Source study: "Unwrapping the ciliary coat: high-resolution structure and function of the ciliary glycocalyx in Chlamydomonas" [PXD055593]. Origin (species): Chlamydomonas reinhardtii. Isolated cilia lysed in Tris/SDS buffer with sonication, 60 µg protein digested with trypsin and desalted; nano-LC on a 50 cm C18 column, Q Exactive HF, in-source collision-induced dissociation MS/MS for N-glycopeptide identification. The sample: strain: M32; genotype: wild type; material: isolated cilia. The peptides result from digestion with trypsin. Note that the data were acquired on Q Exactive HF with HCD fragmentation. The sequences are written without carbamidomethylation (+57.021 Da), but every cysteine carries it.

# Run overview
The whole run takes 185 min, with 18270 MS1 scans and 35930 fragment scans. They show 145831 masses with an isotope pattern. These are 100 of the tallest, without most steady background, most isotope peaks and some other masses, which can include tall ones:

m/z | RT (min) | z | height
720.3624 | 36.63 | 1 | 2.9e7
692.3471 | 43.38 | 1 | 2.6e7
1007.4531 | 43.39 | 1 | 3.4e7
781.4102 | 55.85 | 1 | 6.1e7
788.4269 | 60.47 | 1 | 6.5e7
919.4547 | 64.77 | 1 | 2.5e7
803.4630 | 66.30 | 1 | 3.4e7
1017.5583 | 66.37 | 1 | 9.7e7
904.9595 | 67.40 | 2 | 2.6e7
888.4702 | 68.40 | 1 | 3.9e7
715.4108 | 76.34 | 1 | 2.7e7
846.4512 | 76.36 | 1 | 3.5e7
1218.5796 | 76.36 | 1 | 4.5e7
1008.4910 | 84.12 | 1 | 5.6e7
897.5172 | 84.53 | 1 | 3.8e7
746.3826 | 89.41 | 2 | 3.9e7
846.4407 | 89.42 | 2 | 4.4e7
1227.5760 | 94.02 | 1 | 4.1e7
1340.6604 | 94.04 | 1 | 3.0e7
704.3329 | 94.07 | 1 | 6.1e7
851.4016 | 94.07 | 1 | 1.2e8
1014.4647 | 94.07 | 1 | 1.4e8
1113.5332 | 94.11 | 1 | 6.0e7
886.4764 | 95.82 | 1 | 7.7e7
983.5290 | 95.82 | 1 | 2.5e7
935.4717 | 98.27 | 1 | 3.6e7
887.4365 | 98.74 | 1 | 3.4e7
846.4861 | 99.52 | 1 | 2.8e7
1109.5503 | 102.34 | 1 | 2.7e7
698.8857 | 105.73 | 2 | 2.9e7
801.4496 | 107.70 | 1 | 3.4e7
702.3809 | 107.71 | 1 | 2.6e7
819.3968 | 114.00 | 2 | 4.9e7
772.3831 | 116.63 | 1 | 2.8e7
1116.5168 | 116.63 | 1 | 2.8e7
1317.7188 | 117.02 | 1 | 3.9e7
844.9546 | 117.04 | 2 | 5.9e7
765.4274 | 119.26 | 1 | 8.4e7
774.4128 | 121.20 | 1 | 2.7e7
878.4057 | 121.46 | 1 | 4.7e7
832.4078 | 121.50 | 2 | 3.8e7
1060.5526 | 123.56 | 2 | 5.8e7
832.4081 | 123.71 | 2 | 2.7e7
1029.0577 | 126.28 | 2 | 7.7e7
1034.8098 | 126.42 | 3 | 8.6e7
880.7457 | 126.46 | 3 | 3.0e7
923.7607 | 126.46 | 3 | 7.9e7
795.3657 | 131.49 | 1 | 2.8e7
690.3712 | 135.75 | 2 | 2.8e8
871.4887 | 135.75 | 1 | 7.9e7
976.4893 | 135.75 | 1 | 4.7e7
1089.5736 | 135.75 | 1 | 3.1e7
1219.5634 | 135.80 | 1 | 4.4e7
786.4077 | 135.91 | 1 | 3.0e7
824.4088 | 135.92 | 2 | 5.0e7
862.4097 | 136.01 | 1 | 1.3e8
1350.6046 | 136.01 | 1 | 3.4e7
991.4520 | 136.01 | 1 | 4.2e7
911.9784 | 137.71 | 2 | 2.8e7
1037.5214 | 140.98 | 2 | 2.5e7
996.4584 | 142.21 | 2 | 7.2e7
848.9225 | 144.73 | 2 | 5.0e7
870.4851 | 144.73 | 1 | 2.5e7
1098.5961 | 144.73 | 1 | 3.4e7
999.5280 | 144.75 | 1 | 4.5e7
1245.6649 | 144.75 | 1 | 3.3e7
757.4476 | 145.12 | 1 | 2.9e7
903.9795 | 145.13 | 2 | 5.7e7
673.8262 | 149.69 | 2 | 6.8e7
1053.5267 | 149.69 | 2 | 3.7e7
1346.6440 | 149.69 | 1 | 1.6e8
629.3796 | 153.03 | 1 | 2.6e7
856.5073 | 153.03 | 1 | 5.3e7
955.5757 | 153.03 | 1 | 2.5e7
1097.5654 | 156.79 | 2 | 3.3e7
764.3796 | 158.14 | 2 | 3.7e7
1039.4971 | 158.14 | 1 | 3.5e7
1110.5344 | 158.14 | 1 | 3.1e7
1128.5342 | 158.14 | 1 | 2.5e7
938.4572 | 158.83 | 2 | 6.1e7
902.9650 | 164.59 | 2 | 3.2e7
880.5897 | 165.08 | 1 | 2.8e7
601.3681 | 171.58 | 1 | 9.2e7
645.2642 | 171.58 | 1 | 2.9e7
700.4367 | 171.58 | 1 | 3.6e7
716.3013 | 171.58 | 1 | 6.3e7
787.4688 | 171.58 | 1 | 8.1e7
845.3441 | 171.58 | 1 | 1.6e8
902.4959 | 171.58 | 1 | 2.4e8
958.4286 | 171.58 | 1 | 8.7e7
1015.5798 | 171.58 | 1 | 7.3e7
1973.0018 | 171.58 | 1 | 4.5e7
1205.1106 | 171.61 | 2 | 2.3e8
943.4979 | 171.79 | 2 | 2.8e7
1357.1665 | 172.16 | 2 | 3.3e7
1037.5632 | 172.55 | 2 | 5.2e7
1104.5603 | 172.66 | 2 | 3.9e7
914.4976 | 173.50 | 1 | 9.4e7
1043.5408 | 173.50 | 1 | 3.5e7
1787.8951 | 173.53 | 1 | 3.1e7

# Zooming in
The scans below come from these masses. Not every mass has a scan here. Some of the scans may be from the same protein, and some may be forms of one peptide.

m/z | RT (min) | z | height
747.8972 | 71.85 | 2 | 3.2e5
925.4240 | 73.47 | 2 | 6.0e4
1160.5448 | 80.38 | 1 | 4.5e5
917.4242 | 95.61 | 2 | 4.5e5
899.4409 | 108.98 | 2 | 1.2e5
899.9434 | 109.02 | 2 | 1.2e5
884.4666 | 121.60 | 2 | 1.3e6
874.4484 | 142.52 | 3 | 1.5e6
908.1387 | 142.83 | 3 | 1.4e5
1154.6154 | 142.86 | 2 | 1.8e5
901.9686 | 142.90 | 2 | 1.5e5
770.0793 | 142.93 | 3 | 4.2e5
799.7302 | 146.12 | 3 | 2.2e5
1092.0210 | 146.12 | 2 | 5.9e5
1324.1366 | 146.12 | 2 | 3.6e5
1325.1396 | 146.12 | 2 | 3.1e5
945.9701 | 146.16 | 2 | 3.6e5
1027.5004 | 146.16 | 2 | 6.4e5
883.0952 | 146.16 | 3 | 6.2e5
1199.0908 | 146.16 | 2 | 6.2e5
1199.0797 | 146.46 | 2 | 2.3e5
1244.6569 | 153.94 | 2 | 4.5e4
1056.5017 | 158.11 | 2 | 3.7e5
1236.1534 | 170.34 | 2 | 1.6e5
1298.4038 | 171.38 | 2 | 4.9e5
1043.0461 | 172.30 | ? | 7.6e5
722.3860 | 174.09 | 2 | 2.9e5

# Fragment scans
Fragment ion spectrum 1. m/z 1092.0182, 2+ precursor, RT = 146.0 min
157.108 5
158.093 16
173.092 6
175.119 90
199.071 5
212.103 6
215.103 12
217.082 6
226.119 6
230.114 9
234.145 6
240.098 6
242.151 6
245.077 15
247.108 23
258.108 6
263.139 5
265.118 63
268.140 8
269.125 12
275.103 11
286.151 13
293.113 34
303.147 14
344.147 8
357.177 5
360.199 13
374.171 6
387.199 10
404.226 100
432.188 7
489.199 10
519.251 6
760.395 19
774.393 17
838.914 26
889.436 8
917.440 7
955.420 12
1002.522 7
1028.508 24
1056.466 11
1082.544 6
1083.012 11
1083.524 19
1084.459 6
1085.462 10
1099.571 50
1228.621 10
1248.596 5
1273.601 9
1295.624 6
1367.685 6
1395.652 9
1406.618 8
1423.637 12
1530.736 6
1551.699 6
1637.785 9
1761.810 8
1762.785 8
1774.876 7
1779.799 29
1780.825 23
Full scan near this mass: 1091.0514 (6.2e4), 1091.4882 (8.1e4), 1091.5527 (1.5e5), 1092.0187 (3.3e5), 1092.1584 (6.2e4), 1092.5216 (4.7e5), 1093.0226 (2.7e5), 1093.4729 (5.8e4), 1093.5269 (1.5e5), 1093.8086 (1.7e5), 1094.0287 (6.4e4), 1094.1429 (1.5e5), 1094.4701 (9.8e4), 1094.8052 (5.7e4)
Candidates: {"EYVDEYREPLEQLDTQR": 0.99}
Protein: Uncharacterized protein (CHLRE_11g467582v5, A0A2K3D7C7)
Peak annotations: {"y1-H2O": 157.108, "y1-NH3": 158.093, "y1": 175.119, "DT-H2O internal": 199.071, "TQ-H2O internal": 212.103, "VD internal": 215.103, "DT internal": 217.082, "TQ internal": 230.114, "EQ-H2O internal": 240.098, "QL internal": 242.151, "DE internal": 245.077, "EQ internal": 258.108, "YV internal": 263.139, "a2": 265.118, "b2-H2O": 275.103, "y2-NH3": 286.151, "b2": 293.113, "VDE internal": 344.147, "QLD internal": 357.177, "b3-H2O": 374.171, "y3-NH3": 387.199, "y3": 404.226, "b4-H2O": 489.199, "y4": 519.251, "y6": 760.395, "y12++": 774.393, "y13++": 838.914, "y7": 889.436, "b7": 955.420, "y8": 1002.522, "a8": 1056.466, "y9-NH3": 1082.544, "prec-H2O++": 1083.012, "b8": 1084.459, "y9": 1099.571, "y10": 1228.621, "y11-NH3": 1367.685, "a11": 1395.652, "b11-NH3": 1406.618, "b11": 1423.637, "b12": 1551.699, "b14-H2O": 1761.810, "b14-NH3": 1762.785, "b14": 1779.799}

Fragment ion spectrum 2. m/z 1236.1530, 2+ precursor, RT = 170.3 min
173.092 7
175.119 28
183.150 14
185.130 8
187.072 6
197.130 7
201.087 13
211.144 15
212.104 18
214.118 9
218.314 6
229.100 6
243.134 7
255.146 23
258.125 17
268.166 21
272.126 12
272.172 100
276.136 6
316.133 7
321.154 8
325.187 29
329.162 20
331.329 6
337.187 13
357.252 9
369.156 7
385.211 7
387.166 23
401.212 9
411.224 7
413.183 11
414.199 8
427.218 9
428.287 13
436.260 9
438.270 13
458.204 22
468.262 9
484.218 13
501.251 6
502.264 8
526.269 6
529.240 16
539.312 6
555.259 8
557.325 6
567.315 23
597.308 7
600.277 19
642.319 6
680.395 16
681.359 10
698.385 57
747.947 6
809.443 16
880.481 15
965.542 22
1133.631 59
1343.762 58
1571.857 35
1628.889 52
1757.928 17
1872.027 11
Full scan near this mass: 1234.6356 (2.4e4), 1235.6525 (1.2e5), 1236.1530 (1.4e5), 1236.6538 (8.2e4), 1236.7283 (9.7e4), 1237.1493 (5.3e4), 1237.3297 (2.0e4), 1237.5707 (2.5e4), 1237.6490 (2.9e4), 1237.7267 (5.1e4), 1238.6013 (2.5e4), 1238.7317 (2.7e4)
Candidates: {"AEWAAALEGPMPLPAPAVPVTEPR picked at isotope +1": 0.99}
Protein: Uncharacterized protein (CHLRE_14g624900v5, A8IUF4)
Peak annotations: {"a2": 173.092, "y1": 175.119, "PL-CO internal": 183.150, "AL internal": 185.130, "EG internal": 187.072, "VP internal": 197.130, "b2": 201.087, "PL internal": 211.144, "AAA internal": 214.118, "PM internal": 229.100, "LE internal": 243.134, "y2-NH3": 255.146, "WA internal": 258.125, "PAV internal": 268.166, "y2": 272.172, "WAA internal": 329.162, "PAPA internal": 337.187, "b3-H2O": 369.156, "AALE internal": 385.211, "b3": 387.166, "y3": 401.212, "PVTE internal": 427.218, "b4": 458.204, "y4": 502.264, "b5": 529.240, "b6": 600.277, "y6-NH3": 681.359, "y6": 698.385, "y9": 965.542, "y11": 1133.631, "y13": 1343.762, "y15": 1571.857, "y16": 1628.889, "y17": 1757.928}

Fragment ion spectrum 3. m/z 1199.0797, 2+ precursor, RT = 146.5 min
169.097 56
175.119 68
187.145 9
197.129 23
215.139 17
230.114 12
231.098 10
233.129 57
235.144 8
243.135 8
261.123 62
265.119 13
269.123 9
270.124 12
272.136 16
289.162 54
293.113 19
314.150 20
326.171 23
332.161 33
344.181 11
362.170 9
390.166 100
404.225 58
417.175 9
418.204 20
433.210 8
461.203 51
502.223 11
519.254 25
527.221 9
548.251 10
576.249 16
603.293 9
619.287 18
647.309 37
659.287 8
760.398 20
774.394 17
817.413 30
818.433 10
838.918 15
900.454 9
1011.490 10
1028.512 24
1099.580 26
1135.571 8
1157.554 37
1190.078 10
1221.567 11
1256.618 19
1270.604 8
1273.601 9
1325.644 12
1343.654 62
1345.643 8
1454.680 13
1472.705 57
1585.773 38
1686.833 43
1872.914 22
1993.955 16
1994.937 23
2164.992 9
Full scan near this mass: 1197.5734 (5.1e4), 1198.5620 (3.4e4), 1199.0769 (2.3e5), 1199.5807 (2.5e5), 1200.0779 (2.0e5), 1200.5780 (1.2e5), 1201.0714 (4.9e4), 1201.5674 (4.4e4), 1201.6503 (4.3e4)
Relative to scan 1, the neutral mass is about 214.12 Da heavier. Shared peaks include scan 1's y1, y3, y4, y6, y9, y12++ and y13++. Moved by the same mass: that scan's b14 to 1993.955 (b16 here).
Candidates: {"LTEYVDEYREPLEQLDTQR": 0.99}
Protein: Uncharacterized protein (CHLRE_11g467582v5, A0A2K3D7C7)
Peak annotations: {"y1": 175.119, "a2": 187.145, "b2-H2O": 197.129, "b2": 215.139, "b3-H2O": 326.171, "b3": 344.181, "y3": 404.225, "y4-NH3": 502.223, "y4": 519.254, "y6": 760.398, "y12++": 774.394, "y13++": 838.918, "y9": 1099.580, "prec-H2O++": 1190.078, "y15-H2O": 1872.914, "b16": 1993.955, "y17-H2O": 2164.992}

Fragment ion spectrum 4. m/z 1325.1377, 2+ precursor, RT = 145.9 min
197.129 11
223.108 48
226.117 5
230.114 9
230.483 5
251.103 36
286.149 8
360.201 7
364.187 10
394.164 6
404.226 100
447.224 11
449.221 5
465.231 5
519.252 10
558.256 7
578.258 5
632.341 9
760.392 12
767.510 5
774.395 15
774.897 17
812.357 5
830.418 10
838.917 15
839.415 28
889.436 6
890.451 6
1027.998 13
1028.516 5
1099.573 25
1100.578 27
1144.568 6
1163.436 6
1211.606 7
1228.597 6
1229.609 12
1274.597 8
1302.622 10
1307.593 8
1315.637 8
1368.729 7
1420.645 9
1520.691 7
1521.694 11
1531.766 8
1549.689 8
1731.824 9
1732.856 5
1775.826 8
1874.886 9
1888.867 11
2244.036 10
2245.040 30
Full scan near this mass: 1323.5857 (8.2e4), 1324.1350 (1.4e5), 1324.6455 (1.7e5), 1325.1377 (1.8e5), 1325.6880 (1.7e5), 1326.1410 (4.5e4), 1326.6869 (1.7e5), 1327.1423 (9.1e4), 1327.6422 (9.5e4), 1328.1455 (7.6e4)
Candidates: {"SYLTEYVDEYREPLEQLDTQR picked at isotope +2": 0.99}
Protein: Uncharacterized protein (CHLRE_11g467582v5, A0A2K3D7C7)
Peak annotations: {"a2": 223.108, "TQ internal": 230.114, "b2": 251.103, "y2-NH3": 286.149, "b3": 364.187, "TEY internal": 394.164, "y3": 404.226, "b4-H2O": 447.224, "b4": 465.231, "y4": 519.252, "EYRE internal": 578.258, "y5": 632.341, "y6": 760.392, "y12++": 774.395, "y12++ M+1": 774.897, "y13++": 838.917, "y13++ M+1": 839.415, "y7": 889.436, "y9": 1099.573, "y9 M+1": 1100.578, "b18": 2244.036, "b18 M+1": 2245.040}

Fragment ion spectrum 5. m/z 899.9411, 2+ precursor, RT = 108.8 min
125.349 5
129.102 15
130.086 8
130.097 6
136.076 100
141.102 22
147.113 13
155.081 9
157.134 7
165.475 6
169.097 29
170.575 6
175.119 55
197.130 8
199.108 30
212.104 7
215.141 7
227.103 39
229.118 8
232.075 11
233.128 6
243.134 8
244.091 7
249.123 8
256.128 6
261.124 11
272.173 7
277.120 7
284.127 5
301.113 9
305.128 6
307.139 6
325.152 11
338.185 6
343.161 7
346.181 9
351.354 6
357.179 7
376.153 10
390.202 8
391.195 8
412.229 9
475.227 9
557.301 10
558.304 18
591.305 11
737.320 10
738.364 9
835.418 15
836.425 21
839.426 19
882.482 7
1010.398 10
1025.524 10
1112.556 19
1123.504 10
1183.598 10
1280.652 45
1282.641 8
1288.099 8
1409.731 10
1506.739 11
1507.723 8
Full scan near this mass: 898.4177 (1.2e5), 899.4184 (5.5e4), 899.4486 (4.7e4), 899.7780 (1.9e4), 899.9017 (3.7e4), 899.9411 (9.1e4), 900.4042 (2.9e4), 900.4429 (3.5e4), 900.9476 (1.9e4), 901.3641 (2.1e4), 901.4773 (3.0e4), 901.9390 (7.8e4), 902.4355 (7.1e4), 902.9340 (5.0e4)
Candidates: {"GAYPEPASSVTFTVSER picked at isotope +1": 0.99}
Protein: Bardet-Biedl syndrome 2 protein homolog (CHLRE_06g257250v5, A0A2K3DMF6)
Peak annotations: {"imm. Y": 136.076, "y1": 175.119, "PAS internal": 256.128, "PASS internal": 343.161, "y3": 391.195, "y5": 591.305, "y15++": 835.418, "y7": 839.426, "y9": 1025.524, "y10": 1112.556, "y11": 1183.598, "y12": 1280.652, "y14": 1506.739}

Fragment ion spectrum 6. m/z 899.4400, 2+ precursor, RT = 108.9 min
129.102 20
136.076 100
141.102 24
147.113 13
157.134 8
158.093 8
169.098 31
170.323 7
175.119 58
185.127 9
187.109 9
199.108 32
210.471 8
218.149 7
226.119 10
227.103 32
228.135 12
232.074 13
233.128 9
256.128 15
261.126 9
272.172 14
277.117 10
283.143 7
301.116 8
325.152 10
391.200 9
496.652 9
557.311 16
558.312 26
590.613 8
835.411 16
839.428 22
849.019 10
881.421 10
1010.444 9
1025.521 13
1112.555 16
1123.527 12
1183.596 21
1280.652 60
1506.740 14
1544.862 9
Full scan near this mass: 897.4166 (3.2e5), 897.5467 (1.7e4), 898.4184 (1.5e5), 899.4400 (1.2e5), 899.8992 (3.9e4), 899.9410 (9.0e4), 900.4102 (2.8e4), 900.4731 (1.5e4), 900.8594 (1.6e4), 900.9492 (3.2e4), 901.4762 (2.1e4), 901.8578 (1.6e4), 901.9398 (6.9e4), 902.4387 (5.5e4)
Candidates: {"GAYPEPASSVTFTVSER": 0.99}
Protein: Bardet-Biedl syndrome 2 protein homolog (CHLRE_06g257250v5, A0A2K3DMF6)
Peak annotations: {"imm. Y": 136.076, "PA-CO internal": 141.102, "y1-NH3": 158.093, "PA internal": 169.098, "y1": 175.119, "SV internal": 187.109, "PE-CO internal": 199.108, "PE internal": 227.103, "YP-CO internal": 233.128, "PAS internal": 256.128, "YP internal": 261.126, "y3": 391.200, "y15++": 835.411, "y7": 839.428, "y9": 1025.521, "y10": 1112.555, "y11": 1183.596, "y12": 1280.652, "y14": 1506.740}

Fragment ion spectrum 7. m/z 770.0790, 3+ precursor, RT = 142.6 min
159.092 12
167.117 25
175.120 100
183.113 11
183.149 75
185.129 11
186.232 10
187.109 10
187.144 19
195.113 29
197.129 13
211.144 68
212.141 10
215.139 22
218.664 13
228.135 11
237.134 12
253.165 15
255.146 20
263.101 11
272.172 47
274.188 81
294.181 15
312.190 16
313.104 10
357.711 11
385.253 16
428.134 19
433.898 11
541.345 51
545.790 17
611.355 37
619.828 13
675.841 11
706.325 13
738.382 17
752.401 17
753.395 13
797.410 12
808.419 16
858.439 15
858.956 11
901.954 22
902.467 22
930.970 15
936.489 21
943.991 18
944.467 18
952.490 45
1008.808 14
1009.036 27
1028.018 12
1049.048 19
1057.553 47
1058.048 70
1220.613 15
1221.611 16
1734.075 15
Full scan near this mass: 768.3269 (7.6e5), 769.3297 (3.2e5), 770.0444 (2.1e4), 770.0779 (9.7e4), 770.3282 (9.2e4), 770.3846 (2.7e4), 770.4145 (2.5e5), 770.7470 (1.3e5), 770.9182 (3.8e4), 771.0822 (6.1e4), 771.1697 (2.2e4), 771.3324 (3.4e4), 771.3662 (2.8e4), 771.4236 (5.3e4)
Candidates: {"PPPLTSTYTIFHGERPELPR": 0.99}
Protein: Uncharacterized protein (CHLRE_11g467582v5, A0A2K3D7C7)
Peak annotations: {"a2": 167.117, "y1": 175.120, "b2": 195.113, "y2-NH3": 255.146, "y2": 272.172, "PLT-H2O internal": 294.181, "PLT internal": 312.190, "y3": 385.253, "y9++": 545.790, "y5": 611.355, "y14++": 858.439, "y15++": 901.954, "y8-NH3": 936.489, "y16-NH3++": 943.991, "y16++": 952.490, "y17++": 1009.036, "y18-NH3++": 1049.048, "y18++": 1057.553, "y18++ M+1": 1058.048, "y10-NH3": 1220.613, "y10-NH3 M+1": 1221.611}

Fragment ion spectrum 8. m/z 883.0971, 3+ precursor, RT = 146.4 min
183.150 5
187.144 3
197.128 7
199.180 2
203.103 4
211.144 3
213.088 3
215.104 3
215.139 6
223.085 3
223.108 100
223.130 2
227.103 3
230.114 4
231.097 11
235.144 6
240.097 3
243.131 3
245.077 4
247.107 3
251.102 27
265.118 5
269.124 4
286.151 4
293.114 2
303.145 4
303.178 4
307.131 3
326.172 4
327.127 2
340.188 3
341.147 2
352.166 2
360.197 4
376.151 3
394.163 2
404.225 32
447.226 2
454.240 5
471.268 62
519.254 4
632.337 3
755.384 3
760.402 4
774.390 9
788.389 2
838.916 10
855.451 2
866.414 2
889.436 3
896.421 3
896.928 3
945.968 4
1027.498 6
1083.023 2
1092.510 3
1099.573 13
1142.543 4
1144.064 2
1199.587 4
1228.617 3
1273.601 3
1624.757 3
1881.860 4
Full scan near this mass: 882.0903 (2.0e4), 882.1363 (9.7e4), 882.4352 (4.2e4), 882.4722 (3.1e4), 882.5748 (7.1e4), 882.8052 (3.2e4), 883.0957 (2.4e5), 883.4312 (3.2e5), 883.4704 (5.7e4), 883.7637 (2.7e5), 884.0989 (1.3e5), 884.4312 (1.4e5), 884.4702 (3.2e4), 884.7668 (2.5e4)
Relative to scan 3, the neutral mass is about 250.12 Da heavier. The peaks in common include scan 3's y3, y4, y6, y9, y12++ and y13++.
Candidates: {"SYLTEYVDEYREPLEQLDTQR": 0.99}
Protein: Uncharacterized protein (CHLRE_11g467582v5, A0A2K3D7C7)
Peak annotations: {"PL-CO internal": 183.150, "LT-CO internal": 187.144, "LT-H2O internal": 197.128, "TE-CO internal": 203.103, "PL internal": 211.144, "TE-H2O internal": 213.088, "VD internal": 215.104, "LT internal": 215.139, "a2": 223.108, "EP internal": 227.103, "TQ internal": 230.114, "TE internal": 231.097, "DE internal": 245.077, "b2": 251.102, "EY-CO internal": 265.118, "y2-NH3": 286.151, "EY internal": 293.114, "y2": 303.178, "EPL internal": 340.188, "TEY-H2O internal": 376.151, "TEY internal": 394.163, "y3": 404.225, "b4-H2O": 447.226, "y4": 519.254, "y5": 632.337, "y6": 760.402, "y12++": 774.390, "y13++": 838.916, "y7": 889.436, "y14++": 896.421, "y14++ M+1": 896.928, "y15++": 945.968, "y16++": 1027.498, "y17-H2O++": 1083.023, "y9": 1099.573, "y18++": 1142.543, "y10": 1228.617}

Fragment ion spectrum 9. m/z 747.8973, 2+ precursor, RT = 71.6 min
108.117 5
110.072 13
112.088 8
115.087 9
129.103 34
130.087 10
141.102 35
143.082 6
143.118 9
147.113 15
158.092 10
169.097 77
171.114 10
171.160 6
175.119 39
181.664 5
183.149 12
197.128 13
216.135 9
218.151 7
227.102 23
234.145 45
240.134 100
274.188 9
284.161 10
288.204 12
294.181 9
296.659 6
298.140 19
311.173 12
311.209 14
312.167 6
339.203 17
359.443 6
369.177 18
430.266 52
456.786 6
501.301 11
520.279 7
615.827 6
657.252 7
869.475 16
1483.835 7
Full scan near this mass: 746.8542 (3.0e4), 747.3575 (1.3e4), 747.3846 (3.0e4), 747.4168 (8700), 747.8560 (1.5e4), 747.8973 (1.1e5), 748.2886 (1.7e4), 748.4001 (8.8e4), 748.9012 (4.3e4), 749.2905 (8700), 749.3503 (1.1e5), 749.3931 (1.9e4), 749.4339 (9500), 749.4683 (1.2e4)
Candidates: {"PAAVASEPEAAAPVSK": 0.99}
Protein: Uncharacterized protein (CHLRE_14g624900v5, A8IUF4)
Peak annotations: {"AA-CO internal": 115.087, "y1-H2O": 129.103, "y1-NH3": 130.087, "a2": 141.102, "AA internal": 143.082, "AV-CO internal": 143.118, "y1": 147.113, "b2": 169.097, "AV internal": 171.114, "PV internal": 197.128, "y2-H2O": 216.135, "EP internal": 227.102, "y2": 234.145, "b3": 240.134, "PVS internal": 284.161, "PEA internal": 298.140, "AAAP internal": 311.173, "a4": 311.209, "b4": 339.203, "PEAA internal": 369.177, "y4": 430.266, "y5": 501.301, "y9": 869.475}

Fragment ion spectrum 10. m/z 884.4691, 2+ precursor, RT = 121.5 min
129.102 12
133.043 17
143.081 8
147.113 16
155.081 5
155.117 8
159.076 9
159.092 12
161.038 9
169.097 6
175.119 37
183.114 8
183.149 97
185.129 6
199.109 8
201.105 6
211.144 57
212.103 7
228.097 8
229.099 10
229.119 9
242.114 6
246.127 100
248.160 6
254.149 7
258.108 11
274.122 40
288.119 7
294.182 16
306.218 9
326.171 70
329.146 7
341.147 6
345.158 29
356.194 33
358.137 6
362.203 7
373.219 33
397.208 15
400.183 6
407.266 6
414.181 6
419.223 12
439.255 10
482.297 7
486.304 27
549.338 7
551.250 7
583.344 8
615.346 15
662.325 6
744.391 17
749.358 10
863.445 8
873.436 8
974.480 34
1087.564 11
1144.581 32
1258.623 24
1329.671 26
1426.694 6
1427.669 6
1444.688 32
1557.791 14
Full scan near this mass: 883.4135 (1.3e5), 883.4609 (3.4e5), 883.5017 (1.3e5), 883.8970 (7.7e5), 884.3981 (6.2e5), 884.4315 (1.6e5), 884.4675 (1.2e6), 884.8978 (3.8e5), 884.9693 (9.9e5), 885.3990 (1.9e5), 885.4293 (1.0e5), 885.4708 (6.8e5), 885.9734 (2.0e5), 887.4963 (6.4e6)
Candidates: {"LPLDANGLTEEELPTR": 0.99}
Protein: Uncharacterized protein (CHLRE_14g624900v5, A8IUF4)
Peak annotations: {"y1": 175.119, "a2": 183.149, "PT internal": 199.109, "b2": 211.144, "LD internal": 229.119, "b3-H2O": 306.218, "PLD internal": 326.171, "y3-NH3": 356.194, "DANG internal": 358.137, "y3": 373.219, "PLDA internal": 397.208, "b4": 439.255, "y4": 486.304, "y5": 615.346, "y6": 744.391, "y7": 873.436, "y8": 974.480, "y9": 1087.564, "y10": 1144.581, "y11": 1258.623, "y12": 1329.671, "y13-H2O": 1426.694, "y13-NH3": 1427.669, "y13": 1444.688, "y14": 1557.791}

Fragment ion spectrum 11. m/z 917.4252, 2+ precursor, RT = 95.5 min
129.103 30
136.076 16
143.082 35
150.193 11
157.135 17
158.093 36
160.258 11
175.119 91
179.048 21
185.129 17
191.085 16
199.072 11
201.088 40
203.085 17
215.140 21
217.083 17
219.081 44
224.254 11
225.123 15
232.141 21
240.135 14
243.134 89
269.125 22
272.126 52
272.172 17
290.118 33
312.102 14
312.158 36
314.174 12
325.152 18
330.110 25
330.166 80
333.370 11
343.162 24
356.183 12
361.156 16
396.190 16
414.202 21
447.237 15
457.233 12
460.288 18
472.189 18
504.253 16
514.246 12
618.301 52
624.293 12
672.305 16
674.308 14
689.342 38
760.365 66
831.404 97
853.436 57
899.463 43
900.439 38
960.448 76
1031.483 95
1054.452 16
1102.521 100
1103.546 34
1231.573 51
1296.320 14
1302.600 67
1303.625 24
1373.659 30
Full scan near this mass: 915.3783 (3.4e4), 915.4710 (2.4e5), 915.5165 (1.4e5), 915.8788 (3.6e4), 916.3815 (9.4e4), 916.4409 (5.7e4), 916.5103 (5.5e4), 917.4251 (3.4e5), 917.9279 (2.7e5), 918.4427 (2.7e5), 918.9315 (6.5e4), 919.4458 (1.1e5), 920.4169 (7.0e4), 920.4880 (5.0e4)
Candidates: {"LESMAAEAAEAAAGGGGGTGR": 0.99}
Protein: Uncharacterized protein (CHLRE_14g624900v5, A8IUF4)
Peak annotations: {"AA internal": 143.082, "y1-NH3": 158.093, "y1": 175.119, "SM-CO internal": 191.085, "ES-H2O internal": 199.072, "AE internal": 201.088, "MA internal": 203.085, "a2": 215.140, "ES internal": 217.083, "SM internal": 219.081, "b2-H2O": 225.123, "y2": 232.141, "b2": 243.134, "AAE internal": 272.126, "SMA internal": 290.118, "b3-H2O": 312.158, "b3": 330.166, "AAEA internal": 343.162, "SMAA internal": 361.156, "y5": 447.237, "y6": 504.253, "y8": 618.301, "y9-NH3": 672.305, "y9": 689.342, "y10": 760.365, "y11": 831.404, "y12": 960.448, "y13": 1031.483, "y14": 1102.521, "y15": 1231.573, "y16": 1302.600, "y17": 1373.659}

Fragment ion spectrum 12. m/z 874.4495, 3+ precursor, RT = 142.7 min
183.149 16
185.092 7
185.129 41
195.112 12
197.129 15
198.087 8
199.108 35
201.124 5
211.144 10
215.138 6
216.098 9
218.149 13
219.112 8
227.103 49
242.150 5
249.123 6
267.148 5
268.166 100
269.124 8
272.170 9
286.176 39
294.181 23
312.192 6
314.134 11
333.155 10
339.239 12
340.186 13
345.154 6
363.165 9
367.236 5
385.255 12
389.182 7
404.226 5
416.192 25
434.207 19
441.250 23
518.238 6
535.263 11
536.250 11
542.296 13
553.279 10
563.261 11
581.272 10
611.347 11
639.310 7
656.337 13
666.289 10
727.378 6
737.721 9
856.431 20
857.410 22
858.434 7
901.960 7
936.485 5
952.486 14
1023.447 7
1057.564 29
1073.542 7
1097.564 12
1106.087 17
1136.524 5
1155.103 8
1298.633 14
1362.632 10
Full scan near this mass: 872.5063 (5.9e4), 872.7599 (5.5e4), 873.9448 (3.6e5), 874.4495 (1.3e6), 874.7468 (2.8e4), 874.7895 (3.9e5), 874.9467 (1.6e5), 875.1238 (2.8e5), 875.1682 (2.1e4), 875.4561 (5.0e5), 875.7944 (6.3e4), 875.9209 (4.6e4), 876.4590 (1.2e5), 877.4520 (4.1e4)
Compared with scan 7, this peptide measures about 313.11 Da heavier. Shared peaks include that scan's y2, y3, y5, y14++, y15++, y16++ and y18++.
Candidates: {"PESPPPLTSTYTIFHGERPELPR": 0.90}
Protein: Uncharacterized protein (CHLRE_11g467582v5, A0A2K3D7C7)
Peak annotations: {"a2": 199.108, "b2": 227.103, "y2": 272.170, "PLT-H2O internal": 294.181, "PLT internal": 312.192, "b3": 314.134, "PEL internal": 340.186, "y3": 385.255, "y5": 611.347, "y14++": 858.434, "y15++": 901.960, "y8-NH3": 936.485, "y16++": 952.486, "y18++": 1057.564, "y9-NH3": 1073.542, "y19-NH3++": 1097.564, "y19++": 1106.087}

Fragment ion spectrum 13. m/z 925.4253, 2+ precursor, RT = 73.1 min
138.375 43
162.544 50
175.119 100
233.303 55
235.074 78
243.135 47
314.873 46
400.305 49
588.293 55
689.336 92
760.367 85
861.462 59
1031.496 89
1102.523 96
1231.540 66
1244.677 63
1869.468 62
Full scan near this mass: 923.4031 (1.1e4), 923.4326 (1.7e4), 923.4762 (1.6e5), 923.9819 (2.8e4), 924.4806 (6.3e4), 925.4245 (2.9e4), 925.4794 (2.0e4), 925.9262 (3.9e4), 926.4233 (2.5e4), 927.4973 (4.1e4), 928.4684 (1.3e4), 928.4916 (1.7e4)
Relative to scan 11, the neutral mass is about 16.00 Da heavier. Recurring here: that scan's b2, y1, y9, y10, y13 and y14.
Candidates: {"LESM[Oxidation]AAEAAEAAAGGGGGTGR": 0.90}
Protein: Uncharacterized protein (CHLRE_14g624900v5, A8IUF4)
Peak annotations: {"y1": 175.119, "SM[Oxidation] internal": 235.074, "b2": 243.135, "y9": 689.336, "y10": 760.367, "y13": 1031.496, "y14": 1102.523}

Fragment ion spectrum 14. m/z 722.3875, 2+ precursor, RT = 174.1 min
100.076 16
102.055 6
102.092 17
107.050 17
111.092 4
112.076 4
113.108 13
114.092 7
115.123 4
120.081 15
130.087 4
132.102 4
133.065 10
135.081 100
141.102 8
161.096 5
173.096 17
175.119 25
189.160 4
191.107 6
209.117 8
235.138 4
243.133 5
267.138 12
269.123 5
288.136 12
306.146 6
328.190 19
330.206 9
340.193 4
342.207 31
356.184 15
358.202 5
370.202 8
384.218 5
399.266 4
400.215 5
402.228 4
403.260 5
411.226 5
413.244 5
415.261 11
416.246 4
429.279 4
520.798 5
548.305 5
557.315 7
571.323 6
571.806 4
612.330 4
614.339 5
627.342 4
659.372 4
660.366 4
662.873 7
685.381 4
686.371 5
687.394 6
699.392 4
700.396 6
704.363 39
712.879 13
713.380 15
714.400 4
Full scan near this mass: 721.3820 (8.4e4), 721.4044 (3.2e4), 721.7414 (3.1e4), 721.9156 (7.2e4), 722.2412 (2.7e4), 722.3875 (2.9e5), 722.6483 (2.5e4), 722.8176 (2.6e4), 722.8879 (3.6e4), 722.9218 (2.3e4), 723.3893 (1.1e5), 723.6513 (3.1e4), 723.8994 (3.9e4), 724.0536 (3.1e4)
Candidates: unidentified

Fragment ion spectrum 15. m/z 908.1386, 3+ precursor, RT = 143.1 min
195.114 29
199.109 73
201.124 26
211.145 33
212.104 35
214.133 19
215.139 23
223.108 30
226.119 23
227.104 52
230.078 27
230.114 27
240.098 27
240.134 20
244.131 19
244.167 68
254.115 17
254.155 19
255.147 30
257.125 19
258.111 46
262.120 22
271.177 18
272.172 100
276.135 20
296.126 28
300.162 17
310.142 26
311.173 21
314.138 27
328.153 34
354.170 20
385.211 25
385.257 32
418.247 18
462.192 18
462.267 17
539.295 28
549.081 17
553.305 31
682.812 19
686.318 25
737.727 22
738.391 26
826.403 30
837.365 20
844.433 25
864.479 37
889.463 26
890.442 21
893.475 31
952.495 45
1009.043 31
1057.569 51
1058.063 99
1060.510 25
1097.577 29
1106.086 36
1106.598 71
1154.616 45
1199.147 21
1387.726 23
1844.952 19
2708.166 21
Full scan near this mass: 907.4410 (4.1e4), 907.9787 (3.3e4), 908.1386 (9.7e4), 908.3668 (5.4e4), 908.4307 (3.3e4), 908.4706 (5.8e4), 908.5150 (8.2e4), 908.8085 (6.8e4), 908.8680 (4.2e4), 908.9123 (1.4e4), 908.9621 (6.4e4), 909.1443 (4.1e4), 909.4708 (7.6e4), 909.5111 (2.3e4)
Against scan 12, this peptide measures about 101.07 Da heavier. The peaks in common include scan 12's y2, y3, y16++, y18++ and y19++.
Candidates: {"TPESPPPLTSTYTIFHGERPELPR": 0.90}
Protein: Uncharacterized protein (CHLRE_11g467582v5, A0A2K3D7C7)
Peak annotations: {"b2": 199.109, "y2-NH3": 255.147, "y2": 272.172, "PES-H2O internal": 296.126, "a3": 300.162, "b3-H2O": 310.142, "PES internal": 314.138, "b3": 328.153, "y3": 385.257, "y16++": 952.495, "y17++": 1009.043, "y18++": 1057.569, "y18++ M+1": 1058.063, "y19-NH3++": 1097.577, "y19++": 1106.086, "y20++": 1154.616}

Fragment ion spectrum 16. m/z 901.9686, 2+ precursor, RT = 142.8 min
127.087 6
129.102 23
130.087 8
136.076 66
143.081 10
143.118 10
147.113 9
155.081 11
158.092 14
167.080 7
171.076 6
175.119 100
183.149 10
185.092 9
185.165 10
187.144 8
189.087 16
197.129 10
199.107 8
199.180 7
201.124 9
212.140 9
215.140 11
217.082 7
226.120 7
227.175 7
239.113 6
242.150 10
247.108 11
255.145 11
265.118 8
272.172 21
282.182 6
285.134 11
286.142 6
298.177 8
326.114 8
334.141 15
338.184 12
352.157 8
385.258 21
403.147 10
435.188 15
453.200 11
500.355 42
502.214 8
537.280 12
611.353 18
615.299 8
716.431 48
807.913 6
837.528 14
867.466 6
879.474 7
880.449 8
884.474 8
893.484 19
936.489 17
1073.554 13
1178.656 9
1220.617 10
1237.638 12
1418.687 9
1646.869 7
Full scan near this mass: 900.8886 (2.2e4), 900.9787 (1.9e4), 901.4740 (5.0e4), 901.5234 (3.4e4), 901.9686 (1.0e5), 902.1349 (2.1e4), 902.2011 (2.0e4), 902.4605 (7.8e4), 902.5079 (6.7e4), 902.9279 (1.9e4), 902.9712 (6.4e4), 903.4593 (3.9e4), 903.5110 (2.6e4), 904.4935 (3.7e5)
Relative to scan 7, the neutral mass is about 505.29 Da lighter. The peaks in common include scan 7's y1, y2, y3 and y5.
Candidates: {"STYTIFHGERPELPR": 0.99}
Protein: Uncharacterized protein (CHLRE_11g467582v5, A0A2K3D7C7)
Peak annotations: {"imm. Y": 136.076, "y1-NH3": 158.092, "b2-H2O": 171.076, "y1": 175.119, "TI-CO internal": 187.144, "b2": 189.087, "TI-H2O internal": 197.129, "TI internal": 215.140, "TY-H2O internal": 247.108, "y2-NH3": 255.145, "TY internal": 265.118, "y2": 272.172, "FH internal": 285.134, "b3-H2O": 334.141, "b3": 352.157, "y3": 385.258, "b4-H2O": 435.188, "b4": 453.200, "y9-NH3++": 537.280, "y5": 611.353, "y13++": 807.913, "y7-NH3": 879.474, "y8-NH3": 936.489, "y9-NH3": 1073.554, "y10-NH3": 1220.617, "y10": 1237.638, "b12": 1418.687}

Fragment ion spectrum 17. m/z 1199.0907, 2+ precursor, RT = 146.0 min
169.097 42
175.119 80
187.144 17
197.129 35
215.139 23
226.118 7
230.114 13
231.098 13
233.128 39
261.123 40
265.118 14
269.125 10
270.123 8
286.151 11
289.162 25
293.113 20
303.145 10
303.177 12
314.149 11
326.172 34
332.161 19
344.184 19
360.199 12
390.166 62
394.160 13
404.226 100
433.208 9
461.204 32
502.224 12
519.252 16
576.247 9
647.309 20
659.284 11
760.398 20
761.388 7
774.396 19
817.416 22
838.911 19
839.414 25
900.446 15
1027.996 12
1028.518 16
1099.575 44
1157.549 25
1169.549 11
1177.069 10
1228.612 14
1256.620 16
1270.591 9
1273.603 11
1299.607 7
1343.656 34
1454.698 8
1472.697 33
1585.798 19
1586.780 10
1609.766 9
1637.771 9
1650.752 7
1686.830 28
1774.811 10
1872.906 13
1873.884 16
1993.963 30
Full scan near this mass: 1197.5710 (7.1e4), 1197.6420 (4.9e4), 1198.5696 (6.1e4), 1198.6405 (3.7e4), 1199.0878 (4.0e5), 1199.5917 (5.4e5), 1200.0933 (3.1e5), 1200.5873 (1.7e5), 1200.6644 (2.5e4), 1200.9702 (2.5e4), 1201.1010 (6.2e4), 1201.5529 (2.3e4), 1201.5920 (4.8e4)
The same precursor as scan 3 and at about the same time. The peaks in common include that scan's b3, y1, y3, y4, y6, y9, y12++ and y13++.
Candidates: {"LTEYVDEYREPLEQLDTQR": 0.99}
Protein: Uncharacterized protein (CHLRE_11g467582v5, A0A2K3D7C7)
Peak annotations: {"y1": 175.119, "a2": 187.144, "b2-H2O": 197.129, "b2": 215.139, "TQ internal": 230.114, "TE internal": 231.098, "EY-CO internal": 265.118, "y2-NH3": 286.151, "EY internal": 293.113, "y2": 303.177, "b3-H2O": 326.172, "b3": 344.184, "TEY internal": 394.160, "y3": 404.226, "y4-NH3": 502.224, "y4": 519.252, "y6": 760.398, "y12++": 774.396, "y13++": 838.911, "y13++ M+1": 839.414, "y9": 1099.575, "b9": 1169.549, "y10": 1228.612, "a13": 1609.766, "b13": 1637.771, "y14-NH3": 1774.811, "y15-H2O": 1872.906, "y15-NH3": 1873.884}

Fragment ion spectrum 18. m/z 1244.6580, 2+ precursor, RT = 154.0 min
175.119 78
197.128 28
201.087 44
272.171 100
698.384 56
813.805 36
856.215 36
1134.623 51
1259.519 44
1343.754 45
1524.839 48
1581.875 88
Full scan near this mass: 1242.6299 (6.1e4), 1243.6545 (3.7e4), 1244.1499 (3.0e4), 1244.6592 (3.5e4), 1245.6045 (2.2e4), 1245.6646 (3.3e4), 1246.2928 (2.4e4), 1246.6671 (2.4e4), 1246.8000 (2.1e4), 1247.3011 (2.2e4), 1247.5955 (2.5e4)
Candidates: {"AEWAAALEGPM[Oxidation]PLPAPAVPVTEPR picked at isotope +2": 0.55}
Protein: Uncharacterized protein (CHLRE_14g624900v5, A8IUF4), if the peptide is right
Peak annotations: {"y1": 175.119, "VP internal": 197.128, "b2": 201.087, "y2": 272.171, "y6": 698.384, "y13": 1343.754}

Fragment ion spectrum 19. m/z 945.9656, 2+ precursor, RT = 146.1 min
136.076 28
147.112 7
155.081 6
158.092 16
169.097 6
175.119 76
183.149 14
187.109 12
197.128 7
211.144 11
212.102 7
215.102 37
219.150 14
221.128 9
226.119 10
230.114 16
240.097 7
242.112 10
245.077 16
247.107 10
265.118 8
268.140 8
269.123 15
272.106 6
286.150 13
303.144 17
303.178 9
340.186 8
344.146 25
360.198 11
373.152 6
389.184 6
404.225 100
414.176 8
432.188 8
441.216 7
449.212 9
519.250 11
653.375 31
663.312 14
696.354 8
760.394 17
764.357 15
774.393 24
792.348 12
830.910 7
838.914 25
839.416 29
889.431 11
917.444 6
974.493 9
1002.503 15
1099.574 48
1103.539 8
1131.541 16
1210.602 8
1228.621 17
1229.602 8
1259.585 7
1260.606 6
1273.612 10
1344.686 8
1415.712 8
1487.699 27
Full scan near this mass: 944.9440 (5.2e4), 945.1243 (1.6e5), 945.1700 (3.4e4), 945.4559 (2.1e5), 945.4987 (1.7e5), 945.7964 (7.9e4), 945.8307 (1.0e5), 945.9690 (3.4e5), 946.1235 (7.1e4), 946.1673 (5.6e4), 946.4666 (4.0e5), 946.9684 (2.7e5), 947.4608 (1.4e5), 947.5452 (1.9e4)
Relative to scan 1, this peptide measures about 292.11 Da lighter. Shared peaks include that scan's y3, y4, y6, y7, y9, y10, y12++ and y13++. Shifted by that mass: that scan's b7 to 663.312 (b5 here), b8 to 792.348 (b6 here), b11 to 1131.541 (b9 here), b12 to 1259.585 (b10 here), b14 to 1487.699 (b12 here).
Candidates: {"VDEYREPLEQLDTQR": 0.99}
Protein: Uncharacterized protein (CHLRE_11g467582v5, A0A2K3D7C7)
Peak annotations: {"imm. Y": 136.076, "y1-NH3": 158.092, "y1": 175.119, "PL-CO internal": 183.149, "a2": 187.109, "PL internal": 211.144, "TQ-H2O internal": 212.102, "b2": 215.102, "TQ internal": 230.114, "DE internal": 245.077, "y2-NH3": 286.150, "y2": 303.178, "EPL internal": 340.186, "b3": 344.146, "y3": 404.225, "EYR internal": 449.212, "y4": 519.250, "b5": 663.312, "PLEQLD internal": 696.354, "y6": 760.394, "a6": 764.357, "y12++": 774.393, "b6": 792.348, "y13++": 838.914, "y13++ M+1": 839.416, "y7": 889.431, "a8": 974.493, "b8": 1002.503, "y9": 1099.574, "a9": 1103.539, "b9": 1131.541, "y10-H2O": 1210.602, "y10": 1228.621, "b10": 1259.585, "b12": 1487.699}

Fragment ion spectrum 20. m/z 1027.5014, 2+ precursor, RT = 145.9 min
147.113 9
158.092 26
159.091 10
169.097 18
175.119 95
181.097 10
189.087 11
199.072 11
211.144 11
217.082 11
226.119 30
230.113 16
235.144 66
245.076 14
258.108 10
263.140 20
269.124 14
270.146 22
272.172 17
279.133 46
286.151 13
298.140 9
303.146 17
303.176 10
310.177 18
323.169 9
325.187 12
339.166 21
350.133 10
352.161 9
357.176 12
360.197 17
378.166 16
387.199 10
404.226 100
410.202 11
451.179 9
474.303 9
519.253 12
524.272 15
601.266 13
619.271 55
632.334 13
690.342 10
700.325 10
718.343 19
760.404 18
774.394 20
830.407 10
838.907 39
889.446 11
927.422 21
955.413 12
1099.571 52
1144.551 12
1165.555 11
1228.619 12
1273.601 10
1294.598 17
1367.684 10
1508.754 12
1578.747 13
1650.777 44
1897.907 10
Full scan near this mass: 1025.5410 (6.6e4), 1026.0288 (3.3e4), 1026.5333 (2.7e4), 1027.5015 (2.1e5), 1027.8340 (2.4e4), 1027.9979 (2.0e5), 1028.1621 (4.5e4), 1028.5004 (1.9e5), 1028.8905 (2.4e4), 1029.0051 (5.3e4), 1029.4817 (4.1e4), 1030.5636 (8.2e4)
Relative to scan 1, this peptide measures about 129.03 Da lighter. Shared peaks include scan 1's y3, y4, y6, y7, y9, y10, y12++ and y13++. Shifted by that mass: scan 1's b8 to 955.413 (b7 here), b11 to 1294.598 (b10 here), b14 to 1650.777 (b13 here).
Candidates: {"YVDEYREPLEQLDTQR": 0.99}
Protein: Uncharacterized protein (CHLRE_11g467582v5, A0A2K3D7C7)
Peak annotations: {"y1-NH3": 158.092, "y1": 175.119, "DT-CO internal": 189.087, "DT-H2O internal": 199.072, "PL internal": 211.144, "DT internal": 217.082, "TQ internal": 230.113, "a2": 235.144, "DE internal": 245.076, "EQ internal": 258.108, "b2": 263.140, "y2-NH3": 286.151, "y2": 303.176, "QLD internal": 357.176, "b3": 378.166, "y3-NH3": 387.199, "y3": 404.226, "y4": 519.253, "y5": 632.334, "y6": 760.404, "y12++": 774.394, "y13-NH3++": 830.407, "y13++": 838.907, "y7": 889.446, "a7": 927.422, "b7": 955.413, "y9": 1099.571, "b9": 1165.555, "y10": 1228.619, "b10": 1294.598, "y11-NH3": 1367.684, "b13": 1650.777}

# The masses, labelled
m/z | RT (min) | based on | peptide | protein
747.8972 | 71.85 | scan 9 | PAAVASEPEAAAPVSK | Uncharacterized protein (A8IUF4)
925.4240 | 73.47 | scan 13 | LESM[Oxidation]AAEAAEAAAGGGGGTGR | Uncharacterized protein (A8IUF4)
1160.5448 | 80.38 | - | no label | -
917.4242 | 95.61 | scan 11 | LESMAAEAAEAAAGGGGGTGR | Uncharacterized protein (A8IUF4)
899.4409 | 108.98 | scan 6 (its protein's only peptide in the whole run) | GAYPEPASSVTFTVSER | Bardet-Biedl syndrome 2 protein homolog (A0A2K3DMF6) (rests on one peptide)
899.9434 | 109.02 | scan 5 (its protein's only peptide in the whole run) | GAYPEPASSVTFTVSER picked at isotope +1 | Bardet-Biedl syndrome 2 protein homolog (A0A2K3DMF6) (rests on one peptide)
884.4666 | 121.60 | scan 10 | LPLDANGLTEEELPTR | Uncharacterized protein (A8IUF4)
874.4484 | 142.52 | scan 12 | PESPPPLTSTYTIFHGERPELPR | Uncharacterized protein (A0A2K3D7C7)
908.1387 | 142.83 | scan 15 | TPESPPPLTSTYTIFHGERPELPR | Uncharacterized protein (A0A2K3D7C7)
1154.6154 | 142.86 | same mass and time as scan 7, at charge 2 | PPPLTSTYTIFHGERPELPR | Uncharacterized protein (A0A2K3D7C7)
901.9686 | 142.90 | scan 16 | STYTIFHGERPELPR | Uncharacterized protein (A0A2K3D7C7)
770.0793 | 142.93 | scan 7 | PPPLTSTYTIFHGERPELPR | Uncharacterized protein (A0A2K3D7C7)
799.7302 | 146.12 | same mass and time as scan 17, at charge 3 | LTEYVDEYREPLEQLDTQR | Uncharacterized protein (A0A2K3D7C7)
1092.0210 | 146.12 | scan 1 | EYVDEYREPLEQLDTQR | Uncharacterized protein (A0A2K3D7C7)
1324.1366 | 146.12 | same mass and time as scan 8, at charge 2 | SYLTEYVDEYREPLEQLDTQR | Uncharacterized protein (A0A2K3D7C7)
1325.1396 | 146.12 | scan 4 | SYLTEYVDEYREPLEQLDTQR picked at isotope +2 | Uncharacterized protein (A0A2K3D7C7)
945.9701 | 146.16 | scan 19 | VDEYREPLEQLDTQR | Uncharacterized protein (A0A2K3D7C7)
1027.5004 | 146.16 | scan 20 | YVDEYREPLEQLDTQR | Uncharacterized protein (A0A2K3D7C7)
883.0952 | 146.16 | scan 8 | SYLTEYVDEYREPLEQLDTQR | Uncharacterized protein (A0A2K3D7C7)
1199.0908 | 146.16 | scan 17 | LTEYVDEYREPLEQLDTQR | Uncharacterized protein (A0A2K3D7C7)
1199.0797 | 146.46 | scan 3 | LTEYVDEYREPLEQLDTQR | Uncharacterized protein (A0A2K3D7C7)
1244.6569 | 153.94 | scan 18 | AEWAAALEGPM[Oxidation]PLPAPAVPVTEPR picked at isotope +2 (uncertain) | Uncharacterized protein (A8IUF4), if the peptide is right
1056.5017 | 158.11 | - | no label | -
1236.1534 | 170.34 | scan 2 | AEWAAALEGPMPLPAPAVPVTEPR picked at isotope +1 | Uncharacterized protein (A8IUF4)
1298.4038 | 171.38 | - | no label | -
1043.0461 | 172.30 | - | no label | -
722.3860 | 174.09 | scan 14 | no label | -

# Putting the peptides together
- Scans 1, 3, 4, 7, 8, 12, 15, 16, 17, 19 and 20: 9 peptides of Uncharacterized protein (CHLRE_11g467582v5, A0A2K3D7C7). These scans cover residues 35-58 and 135-155 of its 189 residues.
- Scans 2, 9, 10, 11 and 13: 4 peptides of Uncharacterized protein (CHLRE_14g624900v5, A8IUF4). These scans cover residues 126-146, 428-467 and 698-713 of its 794 residues. Scan 18 may belong here too.